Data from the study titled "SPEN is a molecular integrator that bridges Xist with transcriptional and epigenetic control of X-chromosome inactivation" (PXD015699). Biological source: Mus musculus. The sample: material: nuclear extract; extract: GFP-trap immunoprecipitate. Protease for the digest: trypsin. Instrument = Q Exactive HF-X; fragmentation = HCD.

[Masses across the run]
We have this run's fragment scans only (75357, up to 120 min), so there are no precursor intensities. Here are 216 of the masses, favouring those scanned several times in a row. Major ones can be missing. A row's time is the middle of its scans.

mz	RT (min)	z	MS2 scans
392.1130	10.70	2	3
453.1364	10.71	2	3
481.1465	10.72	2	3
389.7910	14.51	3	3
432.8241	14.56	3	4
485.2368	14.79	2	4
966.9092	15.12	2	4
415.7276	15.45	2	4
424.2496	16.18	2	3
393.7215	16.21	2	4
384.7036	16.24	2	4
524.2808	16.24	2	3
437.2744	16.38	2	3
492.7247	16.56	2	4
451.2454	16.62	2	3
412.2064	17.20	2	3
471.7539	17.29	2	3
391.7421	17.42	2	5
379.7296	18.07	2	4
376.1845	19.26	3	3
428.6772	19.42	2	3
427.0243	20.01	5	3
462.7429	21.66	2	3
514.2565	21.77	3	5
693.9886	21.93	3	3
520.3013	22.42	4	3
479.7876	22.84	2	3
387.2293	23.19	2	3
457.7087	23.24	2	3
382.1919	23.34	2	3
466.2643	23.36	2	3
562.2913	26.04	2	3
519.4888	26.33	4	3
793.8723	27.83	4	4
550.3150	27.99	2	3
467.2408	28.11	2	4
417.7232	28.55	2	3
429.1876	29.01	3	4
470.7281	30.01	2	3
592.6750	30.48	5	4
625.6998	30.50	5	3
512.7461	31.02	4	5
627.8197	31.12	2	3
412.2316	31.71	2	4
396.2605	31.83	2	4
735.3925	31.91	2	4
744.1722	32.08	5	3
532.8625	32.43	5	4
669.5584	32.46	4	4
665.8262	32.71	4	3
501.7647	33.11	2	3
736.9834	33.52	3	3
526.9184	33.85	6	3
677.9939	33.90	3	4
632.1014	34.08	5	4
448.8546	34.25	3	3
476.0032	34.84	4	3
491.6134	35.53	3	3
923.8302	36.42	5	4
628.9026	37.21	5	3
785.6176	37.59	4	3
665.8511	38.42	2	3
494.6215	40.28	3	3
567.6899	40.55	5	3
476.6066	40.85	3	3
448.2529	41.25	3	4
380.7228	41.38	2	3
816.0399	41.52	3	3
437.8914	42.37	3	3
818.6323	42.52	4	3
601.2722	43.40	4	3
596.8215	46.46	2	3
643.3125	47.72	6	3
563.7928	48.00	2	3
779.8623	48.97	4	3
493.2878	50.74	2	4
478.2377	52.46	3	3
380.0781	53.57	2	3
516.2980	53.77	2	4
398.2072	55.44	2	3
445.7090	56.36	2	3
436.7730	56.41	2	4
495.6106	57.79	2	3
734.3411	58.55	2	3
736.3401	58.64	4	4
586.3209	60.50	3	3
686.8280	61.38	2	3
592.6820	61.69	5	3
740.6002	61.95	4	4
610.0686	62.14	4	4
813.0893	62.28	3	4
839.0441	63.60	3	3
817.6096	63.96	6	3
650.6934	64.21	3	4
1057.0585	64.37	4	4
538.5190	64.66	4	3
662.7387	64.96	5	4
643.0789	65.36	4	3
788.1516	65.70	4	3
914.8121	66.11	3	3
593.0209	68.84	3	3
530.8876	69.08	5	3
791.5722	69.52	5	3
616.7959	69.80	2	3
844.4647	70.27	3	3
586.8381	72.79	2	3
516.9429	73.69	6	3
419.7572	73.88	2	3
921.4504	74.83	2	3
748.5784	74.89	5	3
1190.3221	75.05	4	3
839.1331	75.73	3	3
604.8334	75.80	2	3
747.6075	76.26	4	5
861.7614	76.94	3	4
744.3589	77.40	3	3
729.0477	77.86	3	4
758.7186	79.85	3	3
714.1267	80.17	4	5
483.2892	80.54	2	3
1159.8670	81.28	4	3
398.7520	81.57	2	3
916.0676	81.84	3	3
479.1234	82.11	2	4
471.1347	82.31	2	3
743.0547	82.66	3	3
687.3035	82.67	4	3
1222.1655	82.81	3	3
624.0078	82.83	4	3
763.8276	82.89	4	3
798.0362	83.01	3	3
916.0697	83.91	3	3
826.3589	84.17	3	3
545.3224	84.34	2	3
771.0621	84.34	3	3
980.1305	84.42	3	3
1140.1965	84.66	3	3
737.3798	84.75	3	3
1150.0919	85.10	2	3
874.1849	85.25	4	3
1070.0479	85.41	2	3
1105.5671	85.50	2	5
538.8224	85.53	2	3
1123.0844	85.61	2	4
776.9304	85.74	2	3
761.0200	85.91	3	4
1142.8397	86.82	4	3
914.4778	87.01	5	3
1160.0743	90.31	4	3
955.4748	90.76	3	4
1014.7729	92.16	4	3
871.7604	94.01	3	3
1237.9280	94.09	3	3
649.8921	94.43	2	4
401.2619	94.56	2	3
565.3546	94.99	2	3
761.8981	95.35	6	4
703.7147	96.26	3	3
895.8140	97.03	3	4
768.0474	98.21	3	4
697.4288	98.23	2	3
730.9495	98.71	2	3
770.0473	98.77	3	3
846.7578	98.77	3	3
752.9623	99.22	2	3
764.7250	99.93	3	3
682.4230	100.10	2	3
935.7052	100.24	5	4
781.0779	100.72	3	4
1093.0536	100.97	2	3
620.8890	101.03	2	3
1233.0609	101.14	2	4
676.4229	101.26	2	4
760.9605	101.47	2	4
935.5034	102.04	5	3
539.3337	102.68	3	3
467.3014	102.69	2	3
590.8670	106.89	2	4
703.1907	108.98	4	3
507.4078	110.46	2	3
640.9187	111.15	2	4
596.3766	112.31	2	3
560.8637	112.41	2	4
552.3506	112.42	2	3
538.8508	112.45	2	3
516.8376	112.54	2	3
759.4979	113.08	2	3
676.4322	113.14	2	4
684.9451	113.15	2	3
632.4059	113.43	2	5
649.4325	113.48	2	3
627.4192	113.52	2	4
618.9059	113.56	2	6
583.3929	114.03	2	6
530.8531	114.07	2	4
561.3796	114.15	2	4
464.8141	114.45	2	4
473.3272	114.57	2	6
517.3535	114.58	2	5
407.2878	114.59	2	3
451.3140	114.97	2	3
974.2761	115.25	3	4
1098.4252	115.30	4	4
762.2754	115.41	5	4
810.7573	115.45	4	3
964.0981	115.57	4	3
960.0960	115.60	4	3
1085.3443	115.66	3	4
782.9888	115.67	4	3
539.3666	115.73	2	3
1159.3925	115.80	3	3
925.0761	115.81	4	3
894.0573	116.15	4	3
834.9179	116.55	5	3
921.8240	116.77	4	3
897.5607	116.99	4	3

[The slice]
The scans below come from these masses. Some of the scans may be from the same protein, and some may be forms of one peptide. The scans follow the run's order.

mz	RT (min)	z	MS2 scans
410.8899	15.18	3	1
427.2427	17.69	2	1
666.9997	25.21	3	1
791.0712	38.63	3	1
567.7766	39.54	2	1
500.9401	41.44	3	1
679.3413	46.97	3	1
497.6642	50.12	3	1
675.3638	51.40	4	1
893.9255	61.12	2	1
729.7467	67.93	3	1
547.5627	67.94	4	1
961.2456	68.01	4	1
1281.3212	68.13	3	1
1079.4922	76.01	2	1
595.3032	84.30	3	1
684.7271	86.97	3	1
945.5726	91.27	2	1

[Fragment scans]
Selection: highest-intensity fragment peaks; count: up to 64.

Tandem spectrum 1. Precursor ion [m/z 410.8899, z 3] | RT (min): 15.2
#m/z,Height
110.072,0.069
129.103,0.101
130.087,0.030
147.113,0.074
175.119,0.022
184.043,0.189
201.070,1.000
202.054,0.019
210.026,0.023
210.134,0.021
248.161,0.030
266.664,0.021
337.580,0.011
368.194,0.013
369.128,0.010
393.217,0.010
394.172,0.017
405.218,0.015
Leading candidate: RKPDSDGRTAK (60%)
Protein: ARL14 effector protein (Arl14ep, Q8BIX3), if the peptide is right
Ions assigned: 147.113: y(1), 266.664: y(5)++, 129.103: y(1)-H2O, 130.087: y(1)-NH3, 405.218: precursor-NH3+++

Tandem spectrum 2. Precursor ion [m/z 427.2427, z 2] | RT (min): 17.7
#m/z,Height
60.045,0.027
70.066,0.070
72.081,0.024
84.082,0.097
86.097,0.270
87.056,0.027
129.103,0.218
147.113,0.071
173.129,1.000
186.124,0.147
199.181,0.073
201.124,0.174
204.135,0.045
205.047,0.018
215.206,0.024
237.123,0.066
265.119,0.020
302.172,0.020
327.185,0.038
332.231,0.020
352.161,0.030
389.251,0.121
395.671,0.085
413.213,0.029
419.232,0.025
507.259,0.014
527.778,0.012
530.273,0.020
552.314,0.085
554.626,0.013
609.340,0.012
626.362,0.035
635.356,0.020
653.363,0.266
Leading candidate: SITYGKGK (99%)
Protein: Nuclear pore complex protein Nup98-Nup96 (Nup98, Q6PFD9)
Ions assigned: 147.113: y(1), 204.135: y(2), 332.231: y(3), 389.251: y(4), 552.314: y(5), 653.363: y(6), 327.185: y(6)++, 201.124: b(2), 302.172: b(3), 129.103: y(1)-H2O, 186.124: y(2)-H2O, 635.356: y(6)-H2O, 60.045: a(1), 173.129: a(2), 237.123: int(TY-CO), 265.119: int(TY), 84.082: immonium K-NH3, 86.097: immonium L/I

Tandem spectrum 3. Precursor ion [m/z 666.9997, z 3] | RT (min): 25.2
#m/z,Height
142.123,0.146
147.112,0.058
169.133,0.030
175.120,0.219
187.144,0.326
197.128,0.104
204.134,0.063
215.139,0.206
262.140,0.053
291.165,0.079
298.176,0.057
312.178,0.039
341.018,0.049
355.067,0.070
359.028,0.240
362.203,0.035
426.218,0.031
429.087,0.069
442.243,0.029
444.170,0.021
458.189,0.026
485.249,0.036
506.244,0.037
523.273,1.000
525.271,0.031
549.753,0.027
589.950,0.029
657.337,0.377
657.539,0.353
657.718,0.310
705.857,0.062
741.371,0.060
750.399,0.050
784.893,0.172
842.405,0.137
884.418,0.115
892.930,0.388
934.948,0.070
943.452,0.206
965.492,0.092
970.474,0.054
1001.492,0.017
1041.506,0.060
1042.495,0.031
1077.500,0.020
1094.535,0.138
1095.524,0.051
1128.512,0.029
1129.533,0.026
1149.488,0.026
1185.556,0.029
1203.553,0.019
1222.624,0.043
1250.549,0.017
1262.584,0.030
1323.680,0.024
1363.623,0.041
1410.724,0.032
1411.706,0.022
Leading candidate: ITTDSASTKETNNIPNHR (99%)
Protein: Pleckstrin homology domain containing, family A member 5 (Plekha5, E9Q6H8)
Ions assigned: 175.120: y(1), 312.178: y(2), 426.218: y(3), 523.273: y(4), 262.140: y(4)++, 750.399: y(6), 965.492: y(8), 1094.535: y(9), 1222.624: y(10), 1323.680: y(11), 705.857: y(12)++, 741.371: y(13)++, 784.893: y(14)++, 842.405: y(15)++, 892.930: y(16)++, 943.452: y(17)++, 215.139: b(2), 1363.623: b(13), 506.244: y(4)-NH3, 1077.500: y(9)-NH3, 884.418: y(16)-NH3++, 934.948: y(17)-NH3++, 197.128: b(2)-H2O, 298.176: b(3)-H2O, 187.144: a(2)

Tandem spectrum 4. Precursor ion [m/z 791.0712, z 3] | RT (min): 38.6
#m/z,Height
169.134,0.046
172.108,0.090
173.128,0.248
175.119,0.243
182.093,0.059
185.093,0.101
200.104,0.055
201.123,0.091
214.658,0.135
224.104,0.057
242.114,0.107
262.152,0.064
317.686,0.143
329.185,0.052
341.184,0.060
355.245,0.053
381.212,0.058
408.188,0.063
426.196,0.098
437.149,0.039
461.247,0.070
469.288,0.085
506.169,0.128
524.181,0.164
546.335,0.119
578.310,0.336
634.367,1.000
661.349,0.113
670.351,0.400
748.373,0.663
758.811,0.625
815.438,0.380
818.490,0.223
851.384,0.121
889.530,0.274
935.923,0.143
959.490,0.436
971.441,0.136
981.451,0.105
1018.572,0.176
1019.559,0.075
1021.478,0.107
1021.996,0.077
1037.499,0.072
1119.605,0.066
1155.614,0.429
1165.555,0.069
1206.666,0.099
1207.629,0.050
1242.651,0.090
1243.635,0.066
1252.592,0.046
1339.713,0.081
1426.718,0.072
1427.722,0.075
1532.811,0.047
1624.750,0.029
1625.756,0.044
Leading candidate: SLQNGTHTPTQSTEAAIPFKSR (99%)
Protein: Poly(A) RNA polymerase, mitochondrial (Mtpap, Q9D0D3)
Ions assigned: 175.119: y(1), 262.152: y(2), 634.367: y(5), 317.686: y(5)++, 818.490: y(7), 889.530: y(8), 1018.572: y(9), 1119.605: y(10), 1206.666: y(11), 1532.811: y(14), 1021.996: y(19)++, 201.123: b(2), 329.185: b(3), 1037.499: b(10), 1165.555: b(11), 1252.592: b(12), 1624.750: b(16), 426.196: b(4)-NH3, 173.128: a(2), 1625.756: b(16) isotope

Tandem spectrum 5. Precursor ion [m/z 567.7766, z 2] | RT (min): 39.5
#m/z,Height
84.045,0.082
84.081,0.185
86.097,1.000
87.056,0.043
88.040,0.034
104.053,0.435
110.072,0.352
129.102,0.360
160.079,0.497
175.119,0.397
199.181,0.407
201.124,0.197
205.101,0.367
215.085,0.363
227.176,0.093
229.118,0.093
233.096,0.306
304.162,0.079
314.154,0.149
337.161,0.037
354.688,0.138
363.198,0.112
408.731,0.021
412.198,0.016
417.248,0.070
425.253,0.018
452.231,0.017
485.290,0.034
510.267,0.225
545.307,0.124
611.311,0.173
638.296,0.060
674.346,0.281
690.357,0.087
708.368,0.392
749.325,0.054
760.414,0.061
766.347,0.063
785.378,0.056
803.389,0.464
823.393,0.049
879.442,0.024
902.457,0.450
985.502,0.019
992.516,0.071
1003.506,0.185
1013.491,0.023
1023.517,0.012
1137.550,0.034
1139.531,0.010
Leading candidate: MTVEEQLER (99%)
Protein: Pleckstrin homology domain containing, family A member 5 (Plekha5, E9Q6H8)
Ions assigned: 175.119: y(1), 304.162: y(2), 417.248: y(3), 545.307: y(4), 674.346: y(5), 803.389: y(6), 902.457: y(7), 1003.506: y(8), 233.096: b(2), 785.378: y(6)-H2O, 985.502: y(8)-H2O, 215.085: b(2)-H2O, 314.154: b(3)-H2O, 205.101: a(2), 201.124: int(TV), 229.118: int(VE), 84.045: immonium E-H2O, 86.097: immonium L/I, 104.053: immonium M
Another precursor seems to contribute: IIQAHGGTVDPTFTSR, charge 3, m/z 567.30; its peaks: 227.176: b(2), 363.198: y(3), 510.267: y(4), 611.311: y(5), 708.368: y(6), 823.393: y(7), 992.516: b(10), 1023.517: y(9), 1137.550: y(11)

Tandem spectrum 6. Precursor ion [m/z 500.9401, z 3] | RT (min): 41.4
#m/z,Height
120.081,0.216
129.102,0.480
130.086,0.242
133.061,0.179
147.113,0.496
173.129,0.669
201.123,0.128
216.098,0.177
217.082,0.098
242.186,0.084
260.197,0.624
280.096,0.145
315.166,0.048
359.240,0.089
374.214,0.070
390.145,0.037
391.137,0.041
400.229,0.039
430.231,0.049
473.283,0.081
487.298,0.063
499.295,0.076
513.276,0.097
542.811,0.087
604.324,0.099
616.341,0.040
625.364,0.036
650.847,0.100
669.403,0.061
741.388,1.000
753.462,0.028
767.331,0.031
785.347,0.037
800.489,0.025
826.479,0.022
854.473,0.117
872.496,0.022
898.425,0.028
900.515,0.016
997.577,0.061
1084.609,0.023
Leading candidate: SLSESPFKVHLEK (98%)
Protein: Nuclear pore complex protein Nup98-Nup96 (Nup98, Q6PFD9)
Ions assigned: 147.113: y(1), 625.364: y(5), 753.462: y(6), 997.577: y(8), 499.295: y(8)++, 1084.609: y(9), 542.811: y(9)++, 650.847: y(11)++, 201.123: b(2), 129.102: y(1)-H2O, 130.086: y(1)-NH3, 604.324: b(11)-H2O++, 173.129: a(2), 120.081: immonium F

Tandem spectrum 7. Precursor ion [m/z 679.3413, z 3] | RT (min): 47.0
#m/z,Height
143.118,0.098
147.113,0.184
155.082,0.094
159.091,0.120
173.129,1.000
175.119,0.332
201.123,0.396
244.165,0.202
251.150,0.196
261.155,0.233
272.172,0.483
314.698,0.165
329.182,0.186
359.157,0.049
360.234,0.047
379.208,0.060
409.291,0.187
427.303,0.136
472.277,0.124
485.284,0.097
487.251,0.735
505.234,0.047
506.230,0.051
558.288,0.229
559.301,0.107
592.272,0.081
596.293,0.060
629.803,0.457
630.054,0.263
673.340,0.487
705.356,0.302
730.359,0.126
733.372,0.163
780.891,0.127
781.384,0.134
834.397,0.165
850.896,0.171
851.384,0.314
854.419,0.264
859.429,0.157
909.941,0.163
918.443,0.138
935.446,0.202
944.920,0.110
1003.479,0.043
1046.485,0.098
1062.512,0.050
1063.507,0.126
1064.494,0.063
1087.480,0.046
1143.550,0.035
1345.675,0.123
Leading candidate: SLQFTNPGKQTEFAPEGGK (99%)
Protein: ARL14 effector protein (Arl14ep, Q8BIX3)
Ions assigned: 147.113: y(1), 261.155: y(3), 487.251: y(5), 558.288: y(6), 705.356: y(7), 834.397: y(8), 935.446: y(9), 1063.507: y(10), 1345.675: y(13), 673.340: y(13)++, 730.359: y(14)++, 780.891: y(15)++, 854.419: y(16)++, 918.443: y(17)++, 201.123: b(2), 329.182: b(3), 1046.485: y(10)-NH3, 909.941: y(17)-NH3++, 173.129: a(2), 155.082: int(PG), 359.157: int(QTE)

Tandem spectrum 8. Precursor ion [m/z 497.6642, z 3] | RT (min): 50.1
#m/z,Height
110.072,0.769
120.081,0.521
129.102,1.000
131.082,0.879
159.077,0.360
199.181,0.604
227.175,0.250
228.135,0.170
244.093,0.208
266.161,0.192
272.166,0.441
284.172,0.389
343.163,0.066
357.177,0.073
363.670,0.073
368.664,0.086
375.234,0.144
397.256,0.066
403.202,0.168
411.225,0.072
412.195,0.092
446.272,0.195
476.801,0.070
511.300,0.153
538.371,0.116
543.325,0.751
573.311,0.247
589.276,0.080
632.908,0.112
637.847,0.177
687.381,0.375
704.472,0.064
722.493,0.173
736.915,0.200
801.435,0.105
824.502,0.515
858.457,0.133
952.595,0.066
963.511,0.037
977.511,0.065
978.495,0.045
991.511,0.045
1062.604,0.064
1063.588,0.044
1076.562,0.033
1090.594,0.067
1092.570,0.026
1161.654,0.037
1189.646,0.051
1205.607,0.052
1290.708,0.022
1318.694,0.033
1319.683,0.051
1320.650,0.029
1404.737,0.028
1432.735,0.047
Leading candidate: LLALKKPALPALSR (90%)
Protein: Mitochondrial fission regulator 1-like (Mtfr1l, Q9CWE0)
Ions assigned: 375.234: y(3), 446.272: y(4), 543.325: y(5), 272.166: y(5)++, 824.502: y(8), 952.595: y(9), 476.801: y(9)++, 632.908: y(12)++, 227.175: b(2), 199.181: a(2)

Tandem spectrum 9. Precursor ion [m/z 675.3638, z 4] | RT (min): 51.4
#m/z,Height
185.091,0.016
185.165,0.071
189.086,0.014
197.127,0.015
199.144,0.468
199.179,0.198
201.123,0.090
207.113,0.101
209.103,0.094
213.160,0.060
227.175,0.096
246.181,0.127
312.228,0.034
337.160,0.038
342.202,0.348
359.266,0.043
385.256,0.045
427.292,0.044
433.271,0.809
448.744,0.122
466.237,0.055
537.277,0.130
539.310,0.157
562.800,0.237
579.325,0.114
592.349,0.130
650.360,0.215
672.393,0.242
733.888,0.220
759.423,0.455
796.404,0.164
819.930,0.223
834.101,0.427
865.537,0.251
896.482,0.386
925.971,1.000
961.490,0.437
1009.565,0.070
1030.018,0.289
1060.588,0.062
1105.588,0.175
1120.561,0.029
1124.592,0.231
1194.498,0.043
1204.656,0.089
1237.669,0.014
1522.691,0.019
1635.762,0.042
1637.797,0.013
Leading candidate: VVLSLQHAPDATSNSTPDPQRVPLR (90%)
Protein: Nuclear pore complex protein Nup98-Nup96 (Nup98, Q6PFD9)
Ions assigned: 385.256: y(3), 865.537: y(7), 433.271: y(7)++, 539.310: y(9)++, 733.888: y(13)++, 819.930: y(15)++, 925.971: y(17)++, 961.490: y(18)++, 796.404: y(22)+++, 834.101: y(23)+++, 199.144: b(2), 312.228: b(3), 185.165: int(VL-CO), 189.086: int(TS), 197.127: int(VP), 201.123: int(LS), 209.103: int(HA), 213.160: int(VL), 337.160: int(QHA), 466.237: int(SLQH)

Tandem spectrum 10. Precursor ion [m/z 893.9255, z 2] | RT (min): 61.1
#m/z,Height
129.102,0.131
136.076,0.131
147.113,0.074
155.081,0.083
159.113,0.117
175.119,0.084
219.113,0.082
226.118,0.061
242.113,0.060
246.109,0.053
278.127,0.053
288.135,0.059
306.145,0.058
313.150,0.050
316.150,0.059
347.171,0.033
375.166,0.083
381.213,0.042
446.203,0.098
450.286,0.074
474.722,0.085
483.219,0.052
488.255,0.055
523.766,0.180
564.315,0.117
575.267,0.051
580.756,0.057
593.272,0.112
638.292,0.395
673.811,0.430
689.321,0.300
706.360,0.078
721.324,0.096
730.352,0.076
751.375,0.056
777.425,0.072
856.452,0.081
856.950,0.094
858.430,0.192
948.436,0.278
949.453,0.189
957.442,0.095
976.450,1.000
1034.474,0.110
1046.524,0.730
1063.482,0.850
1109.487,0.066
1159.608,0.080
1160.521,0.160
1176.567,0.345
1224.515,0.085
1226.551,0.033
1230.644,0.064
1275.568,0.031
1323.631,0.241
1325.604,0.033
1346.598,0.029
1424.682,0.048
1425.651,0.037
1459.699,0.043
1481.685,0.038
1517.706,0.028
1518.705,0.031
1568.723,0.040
Leading candidate: FASGTFLSPSASVQECR (99%)
Protein: Nuclear pore complex protein Nup98-Nup96 (Nup98, Q6PFD9)
Ions assigned: 175.119: y(1), 278.127: y(2), 721.324: y(6), 976.450: y(9), 1063.482: y(10), 1176.567: y(11), 1323.631: y(12), 1424.682: y(13), 1481.685: y(14), 1568.723: y(15), 219.113: b(2), 306.145: b(3), 288.135: b(3)-H2O, 446.203: b(5)-H2O, 593.272: b(6)-H2O, 706.360: b(7)-H2O, 246.109: int(SGT)

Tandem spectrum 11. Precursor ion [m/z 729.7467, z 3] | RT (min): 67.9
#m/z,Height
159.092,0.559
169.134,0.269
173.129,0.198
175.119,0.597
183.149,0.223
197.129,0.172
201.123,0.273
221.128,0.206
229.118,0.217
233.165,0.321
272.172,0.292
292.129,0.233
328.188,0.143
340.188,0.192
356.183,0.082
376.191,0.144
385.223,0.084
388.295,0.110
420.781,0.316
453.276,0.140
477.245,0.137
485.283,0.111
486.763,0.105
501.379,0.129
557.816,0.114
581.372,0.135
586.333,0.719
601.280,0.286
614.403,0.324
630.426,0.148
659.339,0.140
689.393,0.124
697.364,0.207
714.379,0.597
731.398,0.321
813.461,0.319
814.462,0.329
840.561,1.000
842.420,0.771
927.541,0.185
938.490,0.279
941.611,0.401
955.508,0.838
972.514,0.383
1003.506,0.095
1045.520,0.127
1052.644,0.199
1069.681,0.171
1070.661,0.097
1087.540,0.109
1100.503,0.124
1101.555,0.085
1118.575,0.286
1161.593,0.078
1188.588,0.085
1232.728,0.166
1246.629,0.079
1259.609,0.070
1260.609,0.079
Leading candidate: KLDEDLQLYQTPLELKLK (99%)
Protein: Nuclear pore complex protein Nup98-Nup96 (Nup98, Q6PFD9)
Ions assigned: 388.295: y(3), 501.379: y(4), 630.426: y(5), 840.561: y(7), 420.781: y(7)++, 941.611: y(8), 1069.681: y(9), 1232.728: y(10), 601.280: b(5), 714.379: b(6), 842.420: b(7), 955.508: b(8), 1118.575: b(9), 1246.629: b(10), 1052.644: y(9)-NH3, 340.188: b(3)-NH3, 938.490: b(8)-NH3, 1101.555: b(9)-NH3, 201.123: int(LD-CO), 229.118: int(LD), 292.129: int(YQ), 581.372: int(PLELK)

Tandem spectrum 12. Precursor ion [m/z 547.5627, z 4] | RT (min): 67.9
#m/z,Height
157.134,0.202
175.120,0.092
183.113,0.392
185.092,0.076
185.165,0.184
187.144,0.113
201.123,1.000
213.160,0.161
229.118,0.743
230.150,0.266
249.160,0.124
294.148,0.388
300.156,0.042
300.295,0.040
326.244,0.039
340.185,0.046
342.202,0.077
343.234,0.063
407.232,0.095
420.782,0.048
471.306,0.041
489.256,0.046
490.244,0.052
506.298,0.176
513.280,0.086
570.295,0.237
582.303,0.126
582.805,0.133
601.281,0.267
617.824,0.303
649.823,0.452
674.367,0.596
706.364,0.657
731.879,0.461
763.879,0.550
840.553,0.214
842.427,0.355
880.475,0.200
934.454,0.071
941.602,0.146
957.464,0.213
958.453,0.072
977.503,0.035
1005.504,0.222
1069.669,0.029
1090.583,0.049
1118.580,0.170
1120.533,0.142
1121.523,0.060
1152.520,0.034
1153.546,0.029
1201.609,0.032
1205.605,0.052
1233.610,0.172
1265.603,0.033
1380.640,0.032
The same neutral mass as scan 11, at another charge and at about the same time. Recurring here: scan 11's b(5), b(7), b(9), y(7), y(7)++, y(8) and y(9).
Leading candidate: KLDEDLQLYQTPLELKLK (90%)
Protein: Nuclear pore complex protein Nup98-Nup96 (Nup98, Q6PFD9)
Ions assigned: 840.553: y(7), 420.782: y(7)++, 941.602: y(8), 471.306: y(8)++, 1069.669: y(9), 601.281: b(5), 842.427: b(7), 1118.580: b(9), 340.185: b(3)-NH3, 1090.583: a(9)

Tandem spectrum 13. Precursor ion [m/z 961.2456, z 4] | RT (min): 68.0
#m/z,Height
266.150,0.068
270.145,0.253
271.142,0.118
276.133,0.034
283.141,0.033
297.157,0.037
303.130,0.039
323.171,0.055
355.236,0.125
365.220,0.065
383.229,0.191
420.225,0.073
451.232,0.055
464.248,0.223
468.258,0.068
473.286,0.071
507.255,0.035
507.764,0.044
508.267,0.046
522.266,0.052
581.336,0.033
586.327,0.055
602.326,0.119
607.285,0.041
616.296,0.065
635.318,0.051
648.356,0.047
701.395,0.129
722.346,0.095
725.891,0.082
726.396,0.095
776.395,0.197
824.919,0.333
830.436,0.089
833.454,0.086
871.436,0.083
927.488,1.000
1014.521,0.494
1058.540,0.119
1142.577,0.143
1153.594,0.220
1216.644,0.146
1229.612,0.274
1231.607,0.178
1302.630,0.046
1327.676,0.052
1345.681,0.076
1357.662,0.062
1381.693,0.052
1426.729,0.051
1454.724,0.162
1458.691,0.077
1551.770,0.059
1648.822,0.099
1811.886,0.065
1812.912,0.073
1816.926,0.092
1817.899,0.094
Leading candidate: TAPLPPAGQATTFQMTLNGKPAPPPQSQSPEVEQLGR (99%)
Protein: Nuclear pore complex protein Nup98-Nup96 (Nup98, Q6PFD9)
Ions assigned: 473.286: y(4), 602.326: y(5), 701.395: y(6), 830.436: y(7), 927.488: y(8), 464.248: y(8)++, 1014.521: y(9), 507.764: y(9)++, 1142.577: y(10), 1229.612: y(11), 1357.662: y(12), 1454.724: y(13), 1551.770: y(14), 776.395: y(14)++, 1648.822: y(15), 824.919: y(15)++, 1816.926: y(17), 1058.540: y(20)++, 270.145: b(3), 383.229: b(4), 833.454: b(9), 365.220: b(4)-H2O, 355.236: a(4), 266.150: int(PPA), 276.133: int(FQ), 303.130: int(SQS), 323.171: int(PPQ), 420.225: int(PPPQ), 451.232: int(PPAGQ), 507.255: int(PPPQS), 522.266: int(PPAGQA), 635.318: int(PPPQSQ), 508.267: y(9)++ isotope

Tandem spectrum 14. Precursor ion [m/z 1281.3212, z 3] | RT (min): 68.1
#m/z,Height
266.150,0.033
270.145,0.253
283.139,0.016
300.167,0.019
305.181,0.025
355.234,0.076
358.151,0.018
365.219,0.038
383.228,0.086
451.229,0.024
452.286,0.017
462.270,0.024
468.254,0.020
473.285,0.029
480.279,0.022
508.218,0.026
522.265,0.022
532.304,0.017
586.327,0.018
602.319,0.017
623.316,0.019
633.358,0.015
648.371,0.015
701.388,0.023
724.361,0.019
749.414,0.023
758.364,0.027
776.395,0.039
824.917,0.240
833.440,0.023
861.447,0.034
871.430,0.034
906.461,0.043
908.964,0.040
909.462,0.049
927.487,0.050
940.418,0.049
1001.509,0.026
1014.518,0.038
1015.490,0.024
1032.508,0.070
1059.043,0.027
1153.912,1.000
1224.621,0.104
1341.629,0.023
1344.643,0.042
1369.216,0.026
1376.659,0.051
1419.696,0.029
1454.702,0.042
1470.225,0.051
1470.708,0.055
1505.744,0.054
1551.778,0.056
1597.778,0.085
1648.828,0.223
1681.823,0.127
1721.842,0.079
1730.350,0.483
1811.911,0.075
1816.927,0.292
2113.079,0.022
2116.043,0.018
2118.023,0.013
The same neutral mass as scan 13, at another charge and at about the same time. The peaks in common include scan 13's y(8), y(9), y(13), y(14), y(14)++, y(15), y(15)++ and y(17).
Leading candidate: TAPLPPAGQATTFQMTLNGKPAPPPQSQSPEVEQLGR (90%)
Protein: Nuclear pore complex protein Nup98-Nup96 (Nup98, Q6PFD9)
Ions assigned: 473.285: y(4), 602.319: y(5), 701.388: y(6), 927.487: y(8), 1014.518: y(9), 1454.702: y(13), 1551.778: y(14), 776.395: y(14)++, 1648.828: y(15), 824.917: y(15)++, 1816.927: y(17), 908.964: y(17)++, 1001.509: y(19)++, 2116.043: y(20), 1597.778: y(30)++, 1681.823: y(32)++, 1730.350: y(33)++, 270.145: b(3), 383.228: b(4), 480.279: b(5), 648.371: b(7), 833.440: b(9), 909.462: y(8)-H2O, 1721.842: y(33)-NH3++, 365.219: b(4)-H2O, 462.270: b(5)-H2O, 355.234: a(4), 452.286: a(5), 266.150: int(PPA), 300.167: int(NGK), 451.229: int(PPAGQ), 508.218: int(TFQM), 522.265: int(PPAGQA)

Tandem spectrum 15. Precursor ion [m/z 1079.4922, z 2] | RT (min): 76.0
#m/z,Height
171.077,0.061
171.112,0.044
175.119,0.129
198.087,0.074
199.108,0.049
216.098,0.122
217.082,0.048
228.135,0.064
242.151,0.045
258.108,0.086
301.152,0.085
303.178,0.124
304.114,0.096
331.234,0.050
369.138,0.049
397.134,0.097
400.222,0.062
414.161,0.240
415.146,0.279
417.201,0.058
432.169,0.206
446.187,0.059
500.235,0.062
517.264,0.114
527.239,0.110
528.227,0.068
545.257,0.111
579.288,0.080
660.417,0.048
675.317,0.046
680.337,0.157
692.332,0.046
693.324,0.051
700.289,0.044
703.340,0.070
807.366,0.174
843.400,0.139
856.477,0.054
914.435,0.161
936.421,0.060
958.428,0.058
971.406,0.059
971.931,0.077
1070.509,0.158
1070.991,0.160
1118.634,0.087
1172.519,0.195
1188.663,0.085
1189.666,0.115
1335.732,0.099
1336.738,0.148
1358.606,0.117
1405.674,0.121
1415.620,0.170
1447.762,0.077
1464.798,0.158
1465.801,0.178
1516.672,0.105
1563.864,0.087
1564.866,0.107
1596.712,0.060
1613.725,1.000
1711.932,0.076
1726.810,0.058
Leading candidate: QSTDLPTGWEEAYTFEGAR (99%)
Protein: Pleckstrin homology domain containing, family A member 5 (Plekha5, E9Q6H8)
Ions assigned: 175.119: y(1), 303.178: y(3), 579.288: y(5), 680.337: y(6), 843.400: y(7), 914.435: y(8), 1172.519: y(10), 1358.606: y(11), 1415.620: y(12), 1516.672: y(13), 1613.725: y(14), 807.366: y(14)++, 1726.810: y(15), 216.098: b(2), 432.169: b(4), 545.257: b(5), 1596.712: y(14)-NH3, 198.087: b(2)-H2O, 414.161: b(4)-H2O, 415.146: b(4)-NH3, 528.227: b(5)-NH3, 517.264: a(5), 171.112: int(PT-CO), 199.108: int(PT), 217.082: int(TD), 258.108: int(EGA), 304.114: int(STD), 417.201: int(STDL)

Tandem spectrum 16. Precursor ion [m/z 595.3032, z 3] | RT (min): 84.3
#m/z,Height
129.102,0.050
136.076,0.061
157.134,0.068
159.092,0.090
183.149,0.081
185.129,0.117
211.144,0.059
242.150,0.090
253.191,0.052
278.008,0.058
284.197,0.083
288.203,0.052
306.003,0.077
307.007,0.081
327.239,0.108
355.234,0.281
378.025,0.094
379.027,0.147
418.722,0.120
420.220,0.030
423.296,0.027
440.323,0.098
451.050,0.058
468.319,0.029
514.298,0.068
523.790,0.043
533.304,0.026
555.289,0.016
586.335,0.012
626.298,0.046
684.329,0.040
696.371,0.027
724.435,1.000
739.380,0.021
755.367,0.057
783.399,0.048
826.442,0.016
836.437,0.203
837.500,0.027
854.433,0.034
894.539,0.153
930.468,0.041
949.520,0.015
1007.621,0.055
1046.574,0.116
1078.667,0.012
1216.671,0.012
Leading candidate: RDSPVEAVFSYLTGSR (99%)
Protein: Nuclear pore complex protein Nup98-Nup96 (Nup98, Q6PFD9)
Ions assigned: 420.220: y(4), 533.304: y(5), 696.371: y(6), 783.399: y(7), 930.468: y(8), 555.289: b(5), 684.329: b(6), 755.367: b(7), 854.433: b(8), 626.298: b(11)++, 826.442: a(8), 136.076: immonium Y

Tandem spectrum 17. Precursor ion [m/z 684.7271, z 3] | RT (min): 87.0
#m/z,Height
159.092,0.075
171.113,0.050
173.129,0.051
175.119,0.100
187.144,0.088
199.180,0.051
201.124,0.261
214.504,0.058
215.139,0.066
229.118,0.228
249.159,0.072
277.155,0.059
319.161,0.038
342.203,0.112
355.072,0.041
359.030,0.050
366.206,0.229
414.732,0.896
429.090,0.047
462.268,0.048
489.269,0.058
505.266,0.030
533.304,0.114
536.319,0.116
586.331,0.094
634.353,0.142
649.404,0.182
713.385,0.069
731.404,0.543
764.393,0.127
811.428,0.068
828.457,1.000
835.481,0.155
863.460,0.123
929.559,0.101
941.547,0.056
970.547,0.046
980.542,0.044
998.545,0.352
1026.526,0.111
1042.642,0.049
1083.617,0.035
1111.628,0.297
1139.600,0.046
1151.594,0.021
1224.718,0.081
Leading candidate: TLAIHLWYLLPPTASISR (99%)
Protein: Nuclear pore complex protein Nup98-Nup96 (Nup98, Q6PFD9)
Ions assigned: 175.119: y(1), 462.268: y(4), 533.304: y(5), 634.353: y(6), 731.404: y(7), 366.206: y(7)++, 828.457: y(8), 414.732: y(8)++, 941.547: y(9), 215.139: b(2), 536.319: b(5), 649.404: b(6), 835.481: b(7), 998.545: b(8), 1111.628: b(9), 1224.718: b(10), 811.428: y(8)-NH3, 980.542: b(8)-H2O, 187.144: a(2), 970.547: a(8), 173.129: int(SI-CO), 201.124: int(SI), 249.159: int(YL-CO), 277.155: int(YL), 159.092: immonium W

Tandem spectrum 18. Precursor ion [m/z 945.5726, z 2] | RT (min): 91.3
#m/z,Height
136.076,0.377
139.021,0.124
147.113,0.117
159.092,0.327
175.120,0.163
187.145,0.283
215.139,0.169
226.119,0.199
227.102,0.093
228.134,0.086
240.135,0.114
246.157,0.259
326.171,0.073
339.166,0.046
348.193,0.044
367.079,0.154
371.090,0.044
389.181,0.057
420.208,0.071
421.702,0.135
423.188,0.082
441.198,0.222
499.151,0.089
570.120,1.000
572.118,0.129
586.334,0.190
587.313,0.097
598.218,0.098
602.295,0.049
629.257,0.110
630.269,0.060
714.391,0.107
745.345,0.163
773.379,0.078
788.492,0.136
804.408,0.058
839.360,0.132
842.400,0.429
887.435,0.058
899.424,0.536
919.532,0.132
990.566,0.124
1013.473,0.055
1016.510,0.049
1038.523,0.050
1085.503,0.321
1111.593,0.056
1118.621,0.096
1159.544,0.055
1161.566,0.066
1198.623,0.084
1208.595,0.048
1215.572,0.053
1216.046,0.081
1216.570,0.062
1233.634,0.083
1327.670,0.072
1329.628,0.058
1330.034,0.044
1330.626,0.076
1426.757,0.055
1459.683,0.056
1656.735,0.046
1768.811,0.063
Leading candidate: no reliable match

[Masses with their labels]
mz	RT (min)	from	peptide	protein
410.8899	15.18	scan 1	RKPDSDGRTAK (uncertain)	Arl14ep, if the peptide is right
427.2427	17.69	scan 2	SITYGKGK	Nup98
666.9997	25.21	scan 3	ITTDSASTKETNNIPNHR	Plekha5
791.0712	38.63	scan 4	SLQNGTHTPTQSTEAAIPFKSR	Mtpap
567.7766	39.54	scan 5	MTVEEQLER	Plekha5
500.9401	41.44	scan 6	SLSESPFKVHLEK	Nup98
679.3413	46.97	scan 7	SLQFTNPGKQTEFAPEGGK	Arl14ep
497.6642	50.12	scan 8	LLALKKPALPALSR	Mtfr1l
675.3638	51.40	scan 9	VVLSLQHAPDATSNSTPDPQRVPLR	Nup98
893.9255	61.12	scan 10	FASGTFLSPSASVQECR	Nup98
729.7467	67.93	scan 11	KLDEDLQLYQTPLELKLK	Nup98
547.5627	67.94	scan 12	KLDEDLQLYQTPLELKLK	Nup98
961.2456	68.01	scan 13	TAPLPPAGQATTFQMTLNGKPAPPPQSQSPEVEQLGR	Nup98
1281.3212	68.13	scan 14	TAPLPPAGQATTFQMTLNGKPAPPPQSQSPEVEQLGR	Nup98
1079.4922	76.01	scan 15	QSTDLPTGWEEAYTFEGAR	Plekha5
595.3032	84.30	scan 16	RDSPVEAVFSYLTGSR	Nup98
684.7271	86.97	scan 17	TLAIHLWYLLPPTASISR	Nup98
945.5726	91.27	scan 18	no label	-

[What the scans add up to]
- Scans 2, 6, 9, 10, 11, 12, 13, 14, 16 and 17: 8 peptides of Nuclear pore complex protein Nup98-Nup96 (Nup98, Q6PFD9). These scans cover residues 906-942, 1052-1068, 1122-1129, 1187-1199, 1206-1223, 1326-1341, 1426-1443 and 1756-1780 of its 1816 residues.
- Scans 3, 5 and 15: 3 peptides of Pleckstrin homology domain containing, family A member 5 (Plekha5, E9Q6H8). These scans cover residues 55-73, 287-304 and 1065-1073 of its 1269 residues.